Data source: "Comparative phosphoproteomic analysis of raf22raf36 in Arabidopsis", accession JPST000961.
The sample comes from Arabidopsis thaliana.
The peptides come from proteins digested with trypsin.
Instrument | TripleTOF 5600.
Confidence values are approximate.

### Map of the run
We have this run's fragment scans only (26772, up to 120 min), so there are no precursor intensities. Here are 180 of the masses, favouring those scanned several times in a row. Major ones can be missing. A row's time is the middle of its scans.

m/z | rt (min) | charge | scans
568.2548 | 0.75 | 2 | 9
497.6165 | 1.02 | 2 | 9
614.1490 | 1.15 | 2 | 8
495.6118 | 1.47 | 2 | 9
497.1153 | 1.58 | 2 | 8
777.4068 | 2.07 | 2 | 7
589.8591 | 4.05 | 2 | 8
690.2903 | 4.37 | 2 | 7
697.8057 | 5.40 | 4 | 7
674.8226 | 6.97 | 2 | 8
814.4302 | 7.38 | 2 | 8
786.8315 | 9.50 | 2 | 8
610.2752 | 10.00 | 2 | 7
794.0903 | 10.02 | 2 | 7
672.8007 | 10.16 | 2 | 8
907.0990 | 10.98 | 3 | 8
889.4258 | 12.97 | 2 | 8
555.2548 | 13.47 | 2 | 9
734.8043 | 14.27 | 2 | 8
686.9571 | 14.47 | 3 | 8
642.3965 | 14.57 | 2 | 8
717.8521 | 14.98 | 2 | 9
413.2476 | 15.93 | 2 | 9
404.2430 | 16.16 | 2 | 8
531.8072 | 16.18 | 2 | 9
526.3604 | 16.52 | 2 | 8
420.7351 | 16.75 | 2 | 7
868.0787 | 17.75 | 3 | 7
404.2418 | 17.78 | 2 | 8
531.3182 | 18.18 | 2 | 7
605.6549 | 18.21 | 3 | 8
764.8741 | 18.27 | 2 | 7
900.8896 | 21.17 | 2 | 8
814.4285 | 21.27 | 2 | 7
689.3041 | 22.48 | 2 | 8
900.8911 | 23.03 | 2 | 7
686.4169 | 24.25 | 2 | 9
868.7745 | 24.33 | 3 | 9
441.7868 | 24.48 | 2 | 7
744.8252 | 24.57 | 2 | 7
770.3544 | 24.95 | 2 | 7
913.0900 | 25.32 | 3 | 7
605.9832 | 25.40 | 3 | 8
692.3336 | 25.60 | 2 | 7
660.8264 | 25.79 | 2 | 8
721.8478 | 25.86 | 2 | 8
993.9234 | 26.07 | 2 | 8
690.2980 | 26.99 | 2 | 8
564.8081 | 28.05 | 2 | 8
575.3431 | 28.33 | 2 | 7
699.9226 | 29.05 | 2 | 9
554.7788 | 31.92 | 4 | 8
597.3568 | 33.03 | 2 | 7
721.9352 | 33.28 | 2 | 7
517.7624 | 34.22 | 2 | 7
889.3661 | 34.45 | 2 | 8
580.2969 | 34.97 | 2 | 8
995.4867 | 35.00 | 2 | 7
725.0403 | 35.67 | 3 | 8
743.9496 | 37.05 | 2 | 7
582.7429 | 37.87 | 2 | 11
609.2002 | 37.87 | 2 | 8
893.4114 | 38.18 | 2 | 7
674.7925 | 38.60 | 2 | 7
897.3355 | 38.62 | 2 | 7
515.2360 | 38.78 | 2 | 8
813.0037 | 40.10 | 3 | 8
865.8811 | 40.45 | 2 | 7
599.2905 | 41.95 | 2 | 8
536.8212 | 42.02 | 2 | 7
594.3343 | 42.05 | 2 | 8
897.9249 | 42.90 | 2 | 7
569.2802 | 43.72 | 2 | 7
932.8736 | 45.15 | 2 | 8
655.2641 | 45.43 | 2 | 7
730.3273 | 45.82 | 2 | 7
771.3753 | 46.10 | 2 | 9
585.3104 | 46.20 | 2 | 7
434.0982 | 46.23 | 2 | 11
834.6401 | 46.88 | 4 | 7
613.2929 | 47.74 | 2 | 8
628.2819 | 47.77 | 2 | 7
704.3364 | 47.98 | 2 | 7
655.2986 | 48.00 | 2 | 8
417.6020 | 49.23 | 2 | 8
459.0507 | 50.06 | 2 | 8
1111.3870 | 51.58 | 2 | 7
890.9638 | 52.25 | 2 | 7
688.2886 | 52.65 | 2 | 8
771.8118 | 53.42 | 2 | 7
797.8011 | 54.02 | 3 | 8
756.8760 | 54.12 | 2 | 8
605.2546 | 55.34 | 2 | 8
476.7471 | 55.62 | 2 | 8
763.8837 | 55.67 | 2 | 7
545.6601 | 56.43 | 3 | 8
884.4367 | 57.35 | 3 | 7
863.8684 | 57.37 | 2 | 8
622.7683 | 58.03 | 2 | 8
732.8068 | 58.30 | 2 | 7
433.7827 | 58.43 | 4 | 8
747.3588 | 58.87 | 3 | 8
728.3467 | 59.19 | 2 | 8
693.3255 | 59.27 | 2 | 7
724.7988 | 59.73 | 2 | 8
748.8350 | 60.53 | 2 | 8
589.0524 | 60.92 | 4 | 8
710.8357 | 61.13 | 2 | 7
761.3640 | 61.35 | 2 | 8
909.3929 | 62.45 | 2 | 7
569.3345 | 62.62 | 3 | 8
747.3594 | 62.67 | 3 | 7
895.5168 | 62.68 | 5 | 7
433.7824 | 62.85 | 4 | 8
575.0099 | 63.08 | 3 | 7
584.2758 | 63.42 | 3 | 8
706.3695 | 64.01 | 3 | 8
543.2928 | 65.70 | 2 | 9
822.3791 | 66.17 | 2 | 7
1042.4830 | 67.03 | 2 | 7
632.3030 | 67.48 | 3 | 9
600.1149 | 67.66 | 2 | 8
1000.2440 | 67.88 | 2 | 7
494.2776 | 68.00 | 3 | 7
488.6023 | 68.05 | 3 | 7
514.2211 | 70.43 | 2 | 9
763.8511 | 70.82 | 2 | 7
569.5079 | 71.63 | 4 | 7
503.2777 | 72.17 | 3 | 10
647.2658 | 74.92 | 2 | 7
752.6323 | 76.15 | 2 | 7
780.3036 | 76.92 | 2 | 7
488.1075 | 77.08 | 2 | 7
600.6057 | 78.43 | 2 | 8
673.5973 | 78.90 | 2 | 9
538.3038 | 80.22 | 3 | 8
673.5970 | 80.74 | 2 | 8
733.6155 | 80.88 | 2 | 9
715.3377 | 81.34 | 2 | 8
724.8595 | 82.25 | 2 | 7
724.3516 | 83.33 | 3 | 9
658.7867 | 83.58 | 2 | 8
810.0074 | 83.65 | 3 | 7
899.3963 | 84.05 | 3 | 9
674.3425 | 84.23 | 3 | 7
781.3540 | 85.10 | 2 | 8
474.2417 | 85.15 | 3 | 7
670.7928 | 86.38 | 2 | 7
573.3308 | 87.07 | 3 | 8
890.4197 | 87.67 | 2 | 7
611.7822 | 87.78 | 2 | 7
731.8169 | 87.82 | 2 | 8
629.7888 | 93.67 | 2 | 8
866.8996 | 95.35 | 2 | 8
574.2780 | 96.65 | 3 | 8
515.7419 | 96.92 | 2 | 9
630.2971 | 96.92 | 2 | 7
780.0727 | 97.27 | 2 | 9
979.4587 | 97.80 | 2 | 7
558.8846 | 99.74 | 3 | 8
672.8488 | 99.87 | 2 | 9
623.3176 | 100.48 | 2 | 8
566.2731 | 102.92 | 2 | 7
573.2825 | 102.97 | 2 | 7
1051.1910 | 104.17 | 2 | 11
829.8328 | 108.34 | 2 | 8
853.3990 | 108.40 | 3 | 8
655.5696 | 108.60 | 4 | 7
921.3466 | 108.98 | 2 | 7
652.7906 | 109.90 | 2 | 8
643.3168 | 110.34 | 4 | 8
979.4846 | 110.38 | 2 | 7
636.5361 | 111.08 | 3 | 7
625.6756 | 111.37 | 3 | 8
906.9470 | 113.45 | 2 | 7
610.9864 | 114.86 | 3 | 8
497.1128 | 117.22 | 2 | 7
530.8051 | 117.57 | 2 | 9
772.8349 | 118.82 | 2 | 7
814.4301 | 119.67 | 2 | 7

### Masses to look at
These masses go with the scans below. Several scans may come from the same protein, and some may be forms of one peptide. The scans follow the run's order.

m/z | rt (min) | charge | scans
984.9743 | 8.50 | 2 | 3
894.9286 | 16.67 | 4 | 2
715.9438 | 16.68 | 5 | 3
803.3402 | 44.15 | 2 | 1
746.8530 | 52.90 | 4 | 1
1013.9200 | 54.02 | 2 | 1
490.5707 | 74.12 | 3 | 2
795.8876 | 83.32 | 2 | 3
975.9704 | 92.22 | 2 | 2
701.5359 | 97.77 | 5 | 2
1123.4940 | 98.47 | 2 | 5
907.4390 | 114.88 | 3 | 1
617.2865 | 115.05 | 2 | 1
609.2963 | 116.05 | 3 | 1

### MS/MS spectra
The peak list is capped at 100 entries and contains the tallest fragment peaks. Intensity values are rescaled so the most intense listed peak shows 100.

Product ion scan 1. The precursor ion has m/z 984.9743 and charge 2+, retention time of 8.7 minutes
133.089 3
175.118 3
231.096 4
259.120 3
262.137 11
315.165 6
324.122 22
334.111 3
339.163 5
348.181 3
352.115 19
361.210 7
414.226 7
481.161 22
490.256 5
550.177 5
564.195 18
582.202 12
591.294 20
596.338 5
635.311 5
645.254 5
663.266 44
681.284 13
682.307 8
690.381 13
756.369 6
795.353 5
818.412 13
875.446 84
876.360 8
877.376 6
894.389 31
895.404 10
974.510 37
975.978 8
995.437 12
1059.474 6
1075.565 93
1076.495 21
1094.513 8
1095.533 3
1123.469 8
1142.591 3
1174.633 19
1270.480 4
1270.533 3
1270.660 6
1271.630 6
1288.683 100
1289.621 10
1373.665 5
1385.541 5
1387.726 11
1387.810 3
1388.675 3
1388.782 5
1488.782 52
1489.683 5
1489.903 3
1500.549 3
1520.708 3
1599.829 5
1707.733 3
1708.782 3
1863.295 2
Match: C(triox)SLETVNVTVGQVTEVDK
ID confidence: highly likely
Source protein: Thioredoxin F2, chloroplastic (At5g16400, Q9XFH9)
Ions assigned: 231.096 is internal-ET | 262.137 is y2 | 315.165 is internal-TVN | 324.122 is a3 | 334.111 is b3-18 | 352.115 is b3 | 361.210 is y3 | 481.161 is b4 | 490.256 is y4 | 564.195 is b5-18 | 582.202 is b5 | 591.294 is y5 | 663.266 is b6-18 | 681.284 is b6 | 818.412 is y7 | 875.446 is y8 | 876.360 is b8-18 | 877.376 is b8-17 | 894.389 is b8 | 974.510 is y9 | 975.978 is precursor-18(2+) | 995.437 is b9 | 1075.565 is y10 | 1076.495 is b10-18 | 1094.513 is b10 | 1174.633 is y11 | 1270.660 is y12-18 | 1271.630 is y12-17 | 1288.683 is y12 | 1387.726 is y13 | 1488.782 is y14 | 1599.829 is y15-18

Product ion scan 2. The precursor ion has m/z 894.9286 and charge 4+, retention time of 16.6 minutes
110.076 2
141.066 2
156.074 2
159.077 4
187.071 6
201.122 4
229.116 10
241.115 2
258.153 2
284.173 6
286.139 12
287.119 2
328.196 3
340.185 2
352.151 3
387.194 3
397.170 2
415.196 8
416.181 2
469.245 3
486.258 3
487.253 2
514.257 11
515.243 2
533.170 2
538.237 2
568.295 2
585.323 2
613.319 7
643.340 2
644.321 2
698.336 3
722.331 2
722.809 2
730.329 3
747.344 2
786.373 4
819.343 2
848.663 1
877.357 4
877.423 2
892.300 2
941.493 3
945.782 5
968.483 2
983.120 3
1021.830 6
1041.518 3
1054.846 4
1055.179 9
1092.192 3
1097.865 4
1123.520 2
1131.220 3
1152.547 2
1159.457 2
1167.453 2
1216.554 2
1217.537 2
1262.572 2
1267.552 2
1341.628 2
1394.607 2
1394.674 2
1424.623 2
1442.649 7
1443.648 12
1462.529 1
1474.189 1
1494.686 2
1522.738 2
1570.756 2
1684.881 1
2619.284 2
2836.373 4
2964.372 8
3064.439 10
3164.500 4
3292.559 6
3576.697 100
Match: GEVEVVESEGEDHVFHLLKPEC(cam)DNAIEVMHK at M+1
ID confidence: highly likely
Source protein: Probable carboxylesterase 12 (CXE12, Q9SMN0)
Ions assigned: 159.077 is a2 | 187.071 is b2 | 284.173 is y2 | 286.139 is b3 | 397.170 is b4-18 | 486.258 is a5 | 514.257 is b5 | 613.319 is b6 | 643.340 is y5 | 941.493 is y8 | 1216.554 is y10 | 1424.623 is y12-18 | 1442.649 is y12 | 1443.648 is y12 13C | 1522.738 is y26-18(2+) | 1570.756 is y13 | 3292.559 is b29

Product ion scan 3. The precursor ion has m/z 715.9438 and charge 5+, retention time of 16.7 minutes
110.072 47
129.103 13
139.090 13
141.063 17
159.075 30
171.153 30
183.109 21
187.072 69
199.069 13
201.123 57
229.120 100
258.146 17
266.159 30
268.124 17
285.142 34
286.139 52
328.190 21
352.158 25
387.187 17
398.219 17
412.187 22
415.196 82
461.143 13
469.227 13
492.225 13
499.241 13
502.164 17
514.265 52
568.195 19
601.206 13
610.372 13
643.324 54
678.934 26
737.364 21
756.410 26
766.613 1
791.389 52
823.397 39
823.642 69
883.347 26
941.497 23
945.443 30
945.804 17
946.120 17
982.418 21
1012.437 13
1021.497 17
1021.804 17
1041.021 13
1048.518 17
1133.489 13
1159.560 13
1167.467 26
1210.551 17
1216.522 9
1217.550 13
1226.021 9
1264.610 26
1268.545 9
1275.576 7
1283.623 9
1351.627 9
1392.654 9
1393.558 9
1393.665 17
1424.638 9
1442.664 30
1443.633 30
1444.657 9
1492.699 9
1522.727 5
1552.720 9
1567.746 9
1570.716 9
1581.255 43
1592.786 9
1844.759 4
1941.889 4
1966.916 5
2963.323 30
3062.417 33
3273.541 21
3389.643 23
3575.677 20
Match: GEVEVVESEGEDHVFHLLKPEC(cam)DNAIEVMHK
ID confidence: highly likely
Source protein: Probable carboxylesterase 12 (CXE12, Q9SMN0)
Ions assigned: 110.072 is immonium H | 129.103 is y1-18 | 159.075 is a2 | 187.072 is b2 | 258.146 is a3 | 286.139 is b3 | 328.190 is internal-VEV | 398.219 is internal-FHL | 502.164 is internal-PEC(cam)D | 643.324 is y5 | 756.410 is y6 | 941.497 is y8 | 945.443 is y24(3+) | 1021.497 is y26(3+) | 1041.021 is y17(2+) | 1216.522 is y10 | 1424.638 is y12-18 | 1442.664 is y12 | 1522.727 is b27-18(2+) | 1552.720 is y13-18 | 1570.716 is y13 | 1581.255 is b28(2+) | 2963.323 is y25 | 3062.417 is b27 | 3273.541 is y28-17 | 3389.643 is y29 | 3575.677 is precursor

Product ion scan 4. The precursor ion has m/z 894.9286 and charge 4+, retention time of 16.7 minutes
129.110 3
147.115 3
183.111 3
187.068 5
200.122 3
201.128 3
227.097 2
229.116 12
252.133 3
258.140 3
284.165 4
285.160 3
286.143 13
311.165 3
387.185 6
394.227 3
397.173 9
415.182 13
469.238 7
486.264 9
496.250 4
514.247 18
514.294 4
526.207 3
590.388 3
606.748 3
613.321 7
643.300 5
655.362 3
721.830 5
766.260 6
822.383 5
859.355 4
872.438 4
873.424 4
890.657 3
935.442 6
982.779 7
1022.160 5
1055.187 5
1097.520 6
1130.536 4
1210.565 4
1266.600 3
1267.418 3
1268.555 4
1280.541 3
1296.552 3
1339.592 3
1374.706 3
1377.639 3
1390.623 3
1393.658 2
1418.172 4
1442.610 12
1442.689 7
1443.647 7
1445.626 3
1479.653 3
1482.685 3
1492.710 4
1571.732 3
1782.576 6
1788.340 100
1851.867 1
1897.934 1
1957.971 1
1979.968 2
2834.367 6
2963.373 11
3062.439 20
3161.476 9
Match: GEVEVVESEGEDHVFHLLKPEC(cam)DNAIEVMHK at M+1
ID confidence: about even
Competing matches: GEVEVVESEGEDHVFHLLKPEC(cam)DN(deam)AIEVMHK, less likely
Source protein: Probable carboxylesterase 12 (CXE12, Q9SMN0)
Ions assigned, assuming the first: 147.115 is y1 | 187.068 is b2 | 258.140 is a3 | 286.143 is b3 | 387.185 is a4 | 397.173 is b4-18 | 415.182 is b4 | 496.250 is b5-18 | 514.247 is b5 | 613.321 is b6 | 721.830 is y12(2+) | 873.424 is y22(3+) | 1097.520 is y28(3+) | 1130.536 is y29(3+) | 1788.340 is precursor(2+) | 2834.367 is y24 | 2963.373 is y25 | 3062.439 is b27 | 3161.476 is b28

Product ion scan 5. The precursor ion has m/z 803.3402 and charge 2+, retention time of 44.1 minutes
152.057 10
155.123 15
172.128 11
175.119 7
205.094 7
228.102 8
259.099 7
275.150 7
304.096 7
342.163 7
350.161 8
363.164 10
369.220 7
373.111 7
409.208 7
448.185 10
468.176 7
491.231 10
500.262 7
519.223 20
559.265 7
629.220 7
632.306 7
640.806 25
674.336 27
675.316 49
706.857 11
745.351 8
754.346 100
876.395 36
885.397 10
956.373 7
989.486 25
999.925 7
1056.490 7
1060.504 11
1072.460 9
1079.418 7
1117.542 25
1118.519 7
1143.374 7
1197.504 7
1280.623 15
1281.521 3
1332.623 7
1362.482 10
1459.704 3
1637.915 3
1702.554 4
Match: SAS(ph)YGALSDHQFSR
ID confidence: highly likely
Competing matches: S(ph)ASYGALSDHQFSR, less likely
Source protein: Methylenetetrahydrofolate reductase (NADH) 2 (MTHFR2, O80585)
Ions assigned, assuming the first: 175.119 is y1 | 228.102 is b3-98 | 448.185 is b5-98 | 519.223 is b6-98 | 559.265 is y10(2+) | 632.306 is b7-98 | 640.806 is y11(2+) | 674.336 is y5 | 675.316 is y12-98(2+) | 754.346 is precursor-98(2+) | 876.395 is y7 | 989.486 is y8 | 1060.504 is y9 | 1117.542 is y10 | 1280.623 is y11

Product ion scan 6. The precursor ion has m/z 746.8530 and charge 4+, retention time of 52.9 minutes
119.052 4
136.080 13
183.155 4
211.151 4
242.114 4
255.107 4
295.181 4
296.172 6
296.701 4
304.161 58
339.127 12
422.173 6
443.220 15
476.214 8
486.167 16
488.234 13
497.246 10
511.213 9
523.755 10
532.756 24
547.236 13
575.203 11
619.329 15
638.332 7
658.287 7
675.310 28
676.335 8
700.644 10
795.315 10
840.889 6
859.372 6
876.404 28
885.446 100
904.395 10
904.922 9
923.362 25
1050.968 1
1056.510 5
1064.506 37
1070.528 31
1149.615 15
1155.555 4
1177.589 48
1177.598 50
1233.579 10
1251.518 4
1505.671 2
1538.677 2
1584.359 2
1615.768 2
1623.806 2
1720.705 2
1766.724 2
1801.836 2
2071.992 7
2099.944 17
Match: DRHPITEGSAIPGDSM(ox)AYGQPLQAGDER
ID confidence: highly likely
Source protein: Varicose-related protein (VCR, Q9LTT9)
Ions assigned: 255.107 is b2-17 | 304.161 is y2 | 443.220 is y8(2+) | 476.214 is y4 | 488.234 is b4-18 | 497.246 is b9(2+) | 523.755 is b10-18(2+) | 532.756 is b10(2+) | 619.329 is b5 | 658.287 is y6-17 | 675.310 is y6 | 700.644 is b20(3+) | 840.889 is b16(2+) | 876.404 is b17(2+) | 885.446 is y8 | 904.395 is y17(2+) | 1064.506 is b10 | 1070.528 is y10 | 1155.555 is b22(2+) | 1177.598 is b11 | 1233.579 is y11 | 1538.677 is y14 | 2099.944 is b20

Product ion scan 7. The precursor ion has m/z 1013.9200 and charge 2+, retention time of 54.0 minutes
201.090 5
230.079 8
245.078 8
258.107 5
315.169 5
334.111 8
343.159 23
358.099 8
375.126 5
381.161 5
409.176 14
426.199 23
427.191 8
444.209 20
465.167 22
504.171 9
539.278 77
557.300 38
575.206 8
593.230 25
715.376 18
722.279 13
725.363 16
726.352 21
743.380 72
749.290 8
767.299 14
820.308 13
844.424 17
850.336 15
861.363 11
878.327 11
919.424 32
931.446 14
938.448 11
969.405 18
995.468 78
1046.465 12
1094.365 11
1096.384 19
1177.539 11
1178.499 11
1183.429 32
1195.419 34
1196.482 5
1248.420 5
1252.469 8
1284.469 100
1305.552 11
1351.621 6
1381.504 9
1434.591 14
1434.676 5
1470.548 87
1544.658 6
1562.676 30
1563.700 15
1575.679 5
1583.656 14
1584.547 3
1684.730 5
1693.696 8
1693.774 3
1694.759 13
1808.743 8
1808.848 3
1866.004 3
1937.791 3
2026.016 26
Match: DNLTLWTSDMQEQMDEA
ID confidence: almost certain
Source protein: 14-3-3-like protein G-BOX factor 14 lambda (GRF6, P48349) (or a close relative)
Ions assigned: 201.090 is y2-18 | 230.079 is b2 | 245.078 is internal-DE | 258.107 is internal-QE | 315.169 is a3 | 343.159 is b3 | 426.199 is b4-18 | 444.209 is b4 | 465.167 is y4 | 539.278 is b5-18 | 557.300 is b5 | 575.206 is y5-18 | 593.230 is y5 | 715.376 is a6 | 722.279 is y6 | 725.363 is b6-18 | 726.352 is b6-17 | 743.380 is b6 | 844.424 is b7 | 850.336 is y7 | 931.446 is b8 | 1046.465 is b9 | 1096.384 is y9 | 1177.539 is b10 | 1183.429 is y10 | 1284.469 is y11 | 1305.552 is b11 | 1470.548 is y12 | 1544.658 is b13-18 | 1562.676 is b13 | 1583.656 is y13 | 1693.696 is b14 | 1808.743 is b15 | 1937.791 is b16

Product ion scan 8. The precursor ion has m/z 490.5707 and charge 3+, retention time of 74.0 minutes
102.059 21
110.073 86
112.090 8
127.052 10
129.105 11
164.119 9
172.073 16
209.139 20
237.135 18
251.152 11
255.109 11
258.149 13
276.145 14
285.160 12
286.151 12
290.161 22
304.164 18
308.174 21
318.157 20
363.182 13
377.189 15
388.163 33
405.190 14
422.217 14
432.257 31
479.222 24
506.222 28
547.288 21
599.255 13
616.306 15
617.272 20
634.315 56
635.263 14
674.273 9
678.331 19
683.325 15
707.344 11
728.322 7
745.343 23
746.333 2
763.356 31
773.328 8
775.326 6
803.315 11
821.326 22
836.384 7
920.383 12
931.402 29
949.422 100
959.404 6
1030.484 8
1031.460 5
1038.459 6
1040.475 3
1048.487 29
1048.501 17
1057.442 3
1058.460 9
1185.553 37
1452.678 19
Match: NGLHVGEESDREK
ID confidence: almost certain
Source protein: CCG-binding protein 1 (MEE14, Q9XIM0)
Ions assigned: 110.073 is immonium H | 172.073 is b2 | 209.139 is internal-HV-28 | 237.135 is internal-HV | 251.152 is internal-LH | 258.149 is y2-18 | 285.160 is b3 | 286.151 is internal-RE | 308.174 is internal-GLH | 405.190 is b4-17 | 422.217 is b4 | 432.257 is y3 | 547.288 is y4 | 616.306 is y5-18 | 634.315 is y5 | 678.331 is y12(2+) | 707.344 is b7 | 745.343 is y6-18 | 746.333 is y6-17 | 763.356 is y6 | 836.384 is b8 | 931.402 is y8-18 | 949.422 is y8 | 1030.484 is y9-18 | 1031.460 is y9-17 | 1038.459 is b10 | 1048.487 is y9 | 1185.553 is y10

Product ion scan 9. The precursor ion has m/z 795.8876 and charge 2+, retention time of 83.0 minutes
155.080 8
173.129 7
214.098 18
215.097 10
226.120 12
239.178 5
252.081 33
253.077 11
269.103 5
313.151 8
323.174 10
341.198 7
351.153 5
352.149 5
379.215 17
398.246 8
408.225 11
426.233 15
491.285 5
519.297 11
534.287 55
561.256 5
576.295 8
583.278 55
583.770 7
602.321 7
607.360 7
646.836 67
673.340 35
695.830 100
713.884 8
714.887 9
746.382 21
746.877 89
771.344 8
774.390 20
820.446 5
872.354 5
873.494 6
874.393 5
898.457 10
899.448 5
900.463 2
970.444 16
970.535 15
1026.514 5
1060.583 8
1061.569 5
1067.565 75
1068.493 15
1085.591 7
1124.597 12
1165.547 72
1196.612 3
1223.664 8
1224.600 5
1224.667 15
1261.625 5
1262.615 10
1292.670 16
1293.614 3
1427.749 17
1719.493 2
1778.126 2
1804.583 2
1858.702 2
Match: SIPGAPPVTPAGS(ph)FGR
ID confidence: almost certain
Source protein: NPL4-like protein 2 (At2g47970, O82264)
Ions assigned: 173.129 is a2 | 226.120 is internal-PGA | 323.174 is internal-PGAP | 379.215 is y3 | 408.225 is b5-18 | 426.233 is b5 | 519.297 is internal-PGAPPV | 534.287 is y11-98(2+) | 576.295 is y6-98 | 583.278 is y11(2+) | 602.321 is b7-18 | 646.836 is y14-98(2+) | 673.340 is y7-98 | 695.830 is y14(2+) | 774.390 is y8-98 | 820.446 is b9 | 872.354 is y8 | 970.535 is b11-18 | 1067.565 is y11-98 | 1068.493 is y10 | 1165.547 is y11 | 1292.670 is y14-98 | 1293.614 is y13

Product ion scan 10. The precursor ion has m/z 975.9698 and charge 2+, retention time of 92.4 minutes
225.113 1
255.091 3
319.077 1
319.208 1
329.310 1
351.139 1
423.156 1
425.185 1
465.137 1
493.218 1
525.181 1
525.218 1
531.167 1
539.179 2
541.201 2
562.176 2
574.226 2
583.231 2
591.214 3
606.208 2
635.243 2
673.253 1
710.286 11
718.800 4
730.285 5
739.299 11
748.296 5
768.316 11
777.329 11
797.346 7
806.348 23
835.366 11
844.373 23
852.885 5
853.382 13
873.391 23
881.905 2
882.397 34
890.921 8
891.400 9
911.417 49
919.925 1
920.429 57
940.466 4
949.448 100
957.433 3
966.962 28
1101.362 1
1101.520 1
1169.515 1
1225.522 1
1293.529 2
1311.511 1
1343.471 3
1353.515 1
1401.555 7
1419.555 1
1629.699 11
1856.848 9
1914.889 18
Match: unassigned

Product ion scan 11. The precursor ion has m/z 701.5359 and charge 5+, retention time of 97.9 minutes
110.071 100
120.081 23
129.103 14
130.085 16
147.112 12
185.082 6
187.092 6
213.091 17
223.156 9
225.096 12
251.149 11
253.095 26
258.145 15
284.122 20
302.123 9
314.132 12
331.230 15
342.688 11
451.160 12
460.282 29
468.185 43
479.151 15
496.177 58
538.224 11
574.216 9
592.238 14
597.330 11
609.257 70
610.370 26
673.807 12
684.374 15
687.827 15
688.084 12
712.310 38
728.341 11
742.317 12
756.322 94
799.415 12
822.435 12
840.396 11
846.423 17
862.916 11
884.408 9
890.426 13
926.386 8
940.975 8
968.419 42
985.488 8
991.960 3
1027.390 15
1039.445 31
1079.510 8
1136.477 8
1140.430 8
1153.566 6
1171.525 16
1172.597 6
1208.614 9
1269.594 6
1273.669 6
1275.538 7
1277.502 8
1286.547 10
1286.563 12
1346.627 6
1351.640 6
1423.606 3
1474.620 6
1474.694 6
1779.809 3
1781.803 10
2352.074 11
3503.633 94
Match: DENHLFPDAIGHHIQGVTVHDGEWDSHEAIK
ID confidence: almost certain
Source protein: MLP-like protein 329 (MLP329, Q9ZVF2)
Ions assigned: 110.071 is immonium H | 120.081 is immonium F | 129.103 is y1-18 | 130.085 is y1-17 | 147.112 is y1 | 225.096 is internal-SH | 251.149 is internal-HL | 258.145 is internal-GVT | 284.122 is internal-PDA | 331.230 is y3 | 342.688 is y6(2+) | 460.282 is y4 | 479.151 is b4-17 | 496.177 is b4 | 592.238 is b5-17 | 597.330 is y5 | 609.257 is b5 | 673.807 is b12(2+) | 684.374 is y6 | 712.310 is y12(2+) | 756.322 is b6 | 840.396 is b23(3+) | 862.916 is b15(2+) | 884.408 is y24(3+) | 890.426 is y16(2+) | 968.419 is b8 | 985.488 is y8 | 1039.445 is b9 | 1079.510 is y19(2+) | 1171.525 is y10 | 1286.563 is y11 | 1346.627 is b12 | 1423.606 is y12 | 1779.809 is y16 | 1781.803 is b16 | 2352.074 is y21 | 3503.633 is precursor

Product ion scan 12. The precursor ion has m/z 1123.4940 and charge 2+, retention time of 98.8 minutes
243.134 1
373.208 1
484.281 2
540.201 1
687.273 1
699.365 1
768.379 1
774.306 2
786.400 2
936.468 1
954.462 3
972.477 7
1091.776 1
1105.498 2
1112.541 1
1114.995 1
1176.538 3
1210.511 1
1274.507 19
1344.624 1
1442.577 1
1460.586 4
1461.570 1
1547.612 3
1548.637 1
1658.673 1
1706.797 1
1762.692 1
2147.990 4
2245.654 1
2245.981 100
Match: IELQSQSWPM(ox)QQSFS(ph)PEK
ID confidence: almost certain
Source protein: Serine/threonine-protein kinase STY46 (STY46, F4JTP5)
Ions assigned: 243.134 is b2 | 373.208 is y3 | 484.281 is b4 | 540.201 is y4 | 687.273 is y5 | 699.365 is b6 | 768.379 is b7-18 | 774.306 is y6 | 786.400 is b7 | 954.462 is b8-18 | 972.477 is b8 | 1114.995 is precursor-17(2+) | 1176.538 is y10-98 | 1210.511 is y10-64 | 1274.507 is y10 | 1344.624 is b11 | 1442.577 is y11-18 | 1460.586 is y11 | 1547.612 is y12 | 1658.673 is y13-17 | 1706.797 is b14 | 1762.692 is y14 | 2245.981 is precursor

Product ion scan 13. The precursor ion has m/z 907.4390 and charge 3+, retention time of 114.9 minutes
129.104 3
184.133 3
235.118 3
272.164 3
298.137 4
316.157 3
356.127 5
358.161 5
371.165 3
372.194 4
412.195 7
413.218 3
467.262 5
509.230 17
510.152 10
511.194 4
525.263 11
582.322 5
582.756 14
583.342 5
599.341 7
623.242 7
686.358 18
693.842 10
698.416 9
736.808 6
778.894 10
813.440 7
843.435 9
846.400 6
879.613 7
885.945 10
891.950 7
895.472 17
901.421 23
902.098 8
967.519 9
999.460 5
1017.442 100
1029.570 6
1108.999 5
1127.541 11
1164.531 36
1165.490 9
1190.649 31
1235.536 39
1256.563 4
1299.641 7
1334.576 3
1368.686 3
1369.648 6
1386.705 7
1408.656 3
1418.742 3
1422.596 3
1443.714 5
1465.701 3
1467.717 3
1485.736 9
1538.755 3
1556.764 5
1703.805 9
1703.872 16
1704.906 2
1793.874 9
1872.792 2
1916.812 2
Match: KIDEIVDSLNGDSVAFPEEEANSNK
ID confidence: highly likely
Source protein: Glutamine-dependent NAD(+) synthetase (At1g55090, Q9C723)
Ions assigned: 235.118 is b4-17(2+) | 358.161 is internal-IDE | 509.230 is y9(2+) | 582.322 is b5-17 | 582.756 is y10(2+) | 599.341 is b5 | 693.842 is b13(2+) | 698.416 is b6 | 778.894 is b15(2+) | 813.440 is b7 | 843.435 is b16-18(2+) | 891.950 is b17-18(2+) | 901.421 is precursor-18(3+) | 1017.442 is y9 | 1108.999 is y21-18(2+) | 1164.531 is y10 | 1235.536 is y11 | 1299.641 is b12 | 1368.686 is b13-18 | 1369.648 is b13-17 | 1467.717 is b14-18 | 1485.736 is b14 | 1538.755 is b15-18 | 1556.764 is b15 | 1703.872 is b16

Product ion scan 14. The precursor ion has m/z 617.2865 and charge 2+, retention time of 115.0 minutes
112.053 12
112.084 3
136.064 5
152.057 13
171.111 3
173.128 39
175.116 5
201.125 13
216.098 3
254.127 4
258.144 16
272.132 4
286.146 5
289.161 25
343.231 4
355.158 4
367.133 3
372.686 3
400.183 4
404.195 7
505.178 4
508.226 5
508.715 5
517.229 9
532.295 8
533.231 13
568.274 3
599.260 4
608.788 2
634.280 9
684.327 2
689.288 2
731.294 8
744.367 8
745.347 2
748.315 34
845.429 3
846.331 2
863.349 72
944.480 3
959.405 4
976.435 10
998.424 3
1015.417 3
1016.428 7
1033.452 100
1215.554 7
Match: SIGLDNTEDNR
ID confidence: almost certain
Source protein: Fructose-bisphosphate aldolase 3, chloroplastic (FBA3, Q9ZU52)
Ions assigned: 171.111 is internal-IG | 173.128 is a2 | 175.116 is y1 | 201.125 is b2 | 216.098 is internal-NT | 258.144 is b3 | 272.132 is y2-17 | 289.161 is y2 | 400.183 is internal-GLDN | 404.195 is y3 | 508.226 is y9-18(2+) | 508.715 is y9-17(2+) | 517.229 is y9(2+) | 533.231 is y4 | 634.280 is y5 | 684.327 is b7-17 | 731.294 is y6-17 | 748.315 is y6 | 846.331 is y7-17 | 863.349 is y7 | 959.405 is y8-17 | 976.435 is y8 | 1016.428 is y9-17 | 1033.452 is y9

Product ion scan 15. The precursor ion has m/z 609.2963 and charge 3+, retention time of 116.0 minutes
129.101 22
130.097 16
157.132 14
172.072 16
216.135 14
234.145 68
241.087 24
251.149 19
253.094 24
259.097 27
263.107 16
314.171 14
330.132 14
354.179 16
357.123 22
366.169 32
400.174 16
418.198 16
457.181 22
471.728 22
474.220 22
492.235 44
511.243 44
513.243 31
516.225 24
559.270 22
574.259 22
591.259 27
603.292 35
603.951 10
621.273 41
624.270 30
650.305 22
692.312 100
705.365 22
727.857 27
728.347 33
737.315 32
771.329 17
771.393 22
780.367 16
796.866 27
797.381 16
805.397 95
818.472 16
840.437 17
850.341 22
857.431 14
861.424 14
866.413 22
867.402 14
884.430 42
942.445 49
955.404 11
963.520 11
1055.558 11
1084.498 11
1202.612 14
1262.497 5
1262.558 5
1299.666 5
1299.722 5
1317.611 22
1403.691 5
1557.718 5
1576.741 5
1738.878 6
Match: NGSLHDFLHLAEEESK
ID confidence: almost certain
Source protein: Protein STRUBBELIG-RECEPTOR FAMILY 7 (SRF7, Q9LUL4)
Ions assigned: 129.101 is y1-18 | 172.072 is b2 | 216.135 is y2-18 | 234.145 is y2 | 251.149 is internal-LH | 253.094 is internal-HD | 314.171 is internal-LAE | 330.132 is internal-AEE | 354.179 is b4-18 | 471.728 is y8(2+) | 474.220 is y4-18 | 492.235 is y4 | 511.243 is b9(2+) | 513.243 is internal-LHDF | 559.270 is b10-17(2+) | 603.292 is precursor-18(3+) | 621.273 is y5 | 624.270 is b6 | 650.305 is y11-18(2+) | 692.312 is y6 | 727.857 is y12(2+) | 771.329 is b7 | 796.866 is b14(2+) | 805.397 is y7 | 866.413 is b8-18 | 867.402 is b8-17 | 884.430 is b8 | 942.445 is y8 | 1055.558 is y9 | 1202.612 is y10 | 1317.611 is y11

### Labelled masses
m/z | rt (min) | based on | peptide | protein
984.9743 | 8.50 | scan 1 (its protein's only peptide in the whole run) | C(triox)SLETVNVTVGQVTEVDK | At5g16400 (rests on one peptide)
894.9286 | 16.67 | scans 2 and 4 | GEVEVVESEGEDHVFHLLKPEC(cam)DNAIEVMHK at M+1 | CXE12
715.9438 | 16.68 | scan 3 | GEVEVVESEGEDHVFHLLKPEC(cam)DNAIEVMHK | CXE12
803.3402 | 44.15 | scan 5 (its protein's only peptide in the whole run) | SAS(ph)YGALSDHQFSR (site uncertain) | MTHFR2 (rests on one peptide)
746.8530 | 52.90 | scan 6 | DRHPITEGSAIPGDSM(ox)AYGQPLQAGDER | VCR
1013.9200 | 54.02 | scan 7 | DNLTLWTSDMQEQMDEA | GRF6 (or a close relative)
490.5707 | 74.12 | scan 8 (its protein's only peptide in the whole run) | NGLHVGEESDREK | MEE14 (rests on one peptide)
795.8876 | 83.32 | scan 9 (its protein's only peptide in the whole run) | SIPGAPPVTPAGS(ph)FGR | At2g47970 (rests on one peptide)
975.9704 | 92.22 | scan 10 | unknown | -
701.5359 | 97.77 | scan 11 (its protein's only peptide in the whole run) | DENHLFPDAIGHHIQGVTVHDGEWDSHEAIK | MLP329 (rests on one peptide)
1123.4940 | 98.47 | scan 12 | IELQSQSWPM(ox)QQSFS(ph)PEK | STY46
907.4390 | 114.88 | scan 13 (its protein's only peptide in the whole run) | KIDEIVDSLNGDSVAFPEEEANSNK | At1g55090 (rests on one peptide)
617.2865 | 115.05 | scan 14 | SIGLDNTEDNR | FBA3
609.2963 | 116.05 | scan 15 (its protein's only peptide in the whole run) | NGSLHDFLHLAEEESK | SRF7 (rests on one peptide)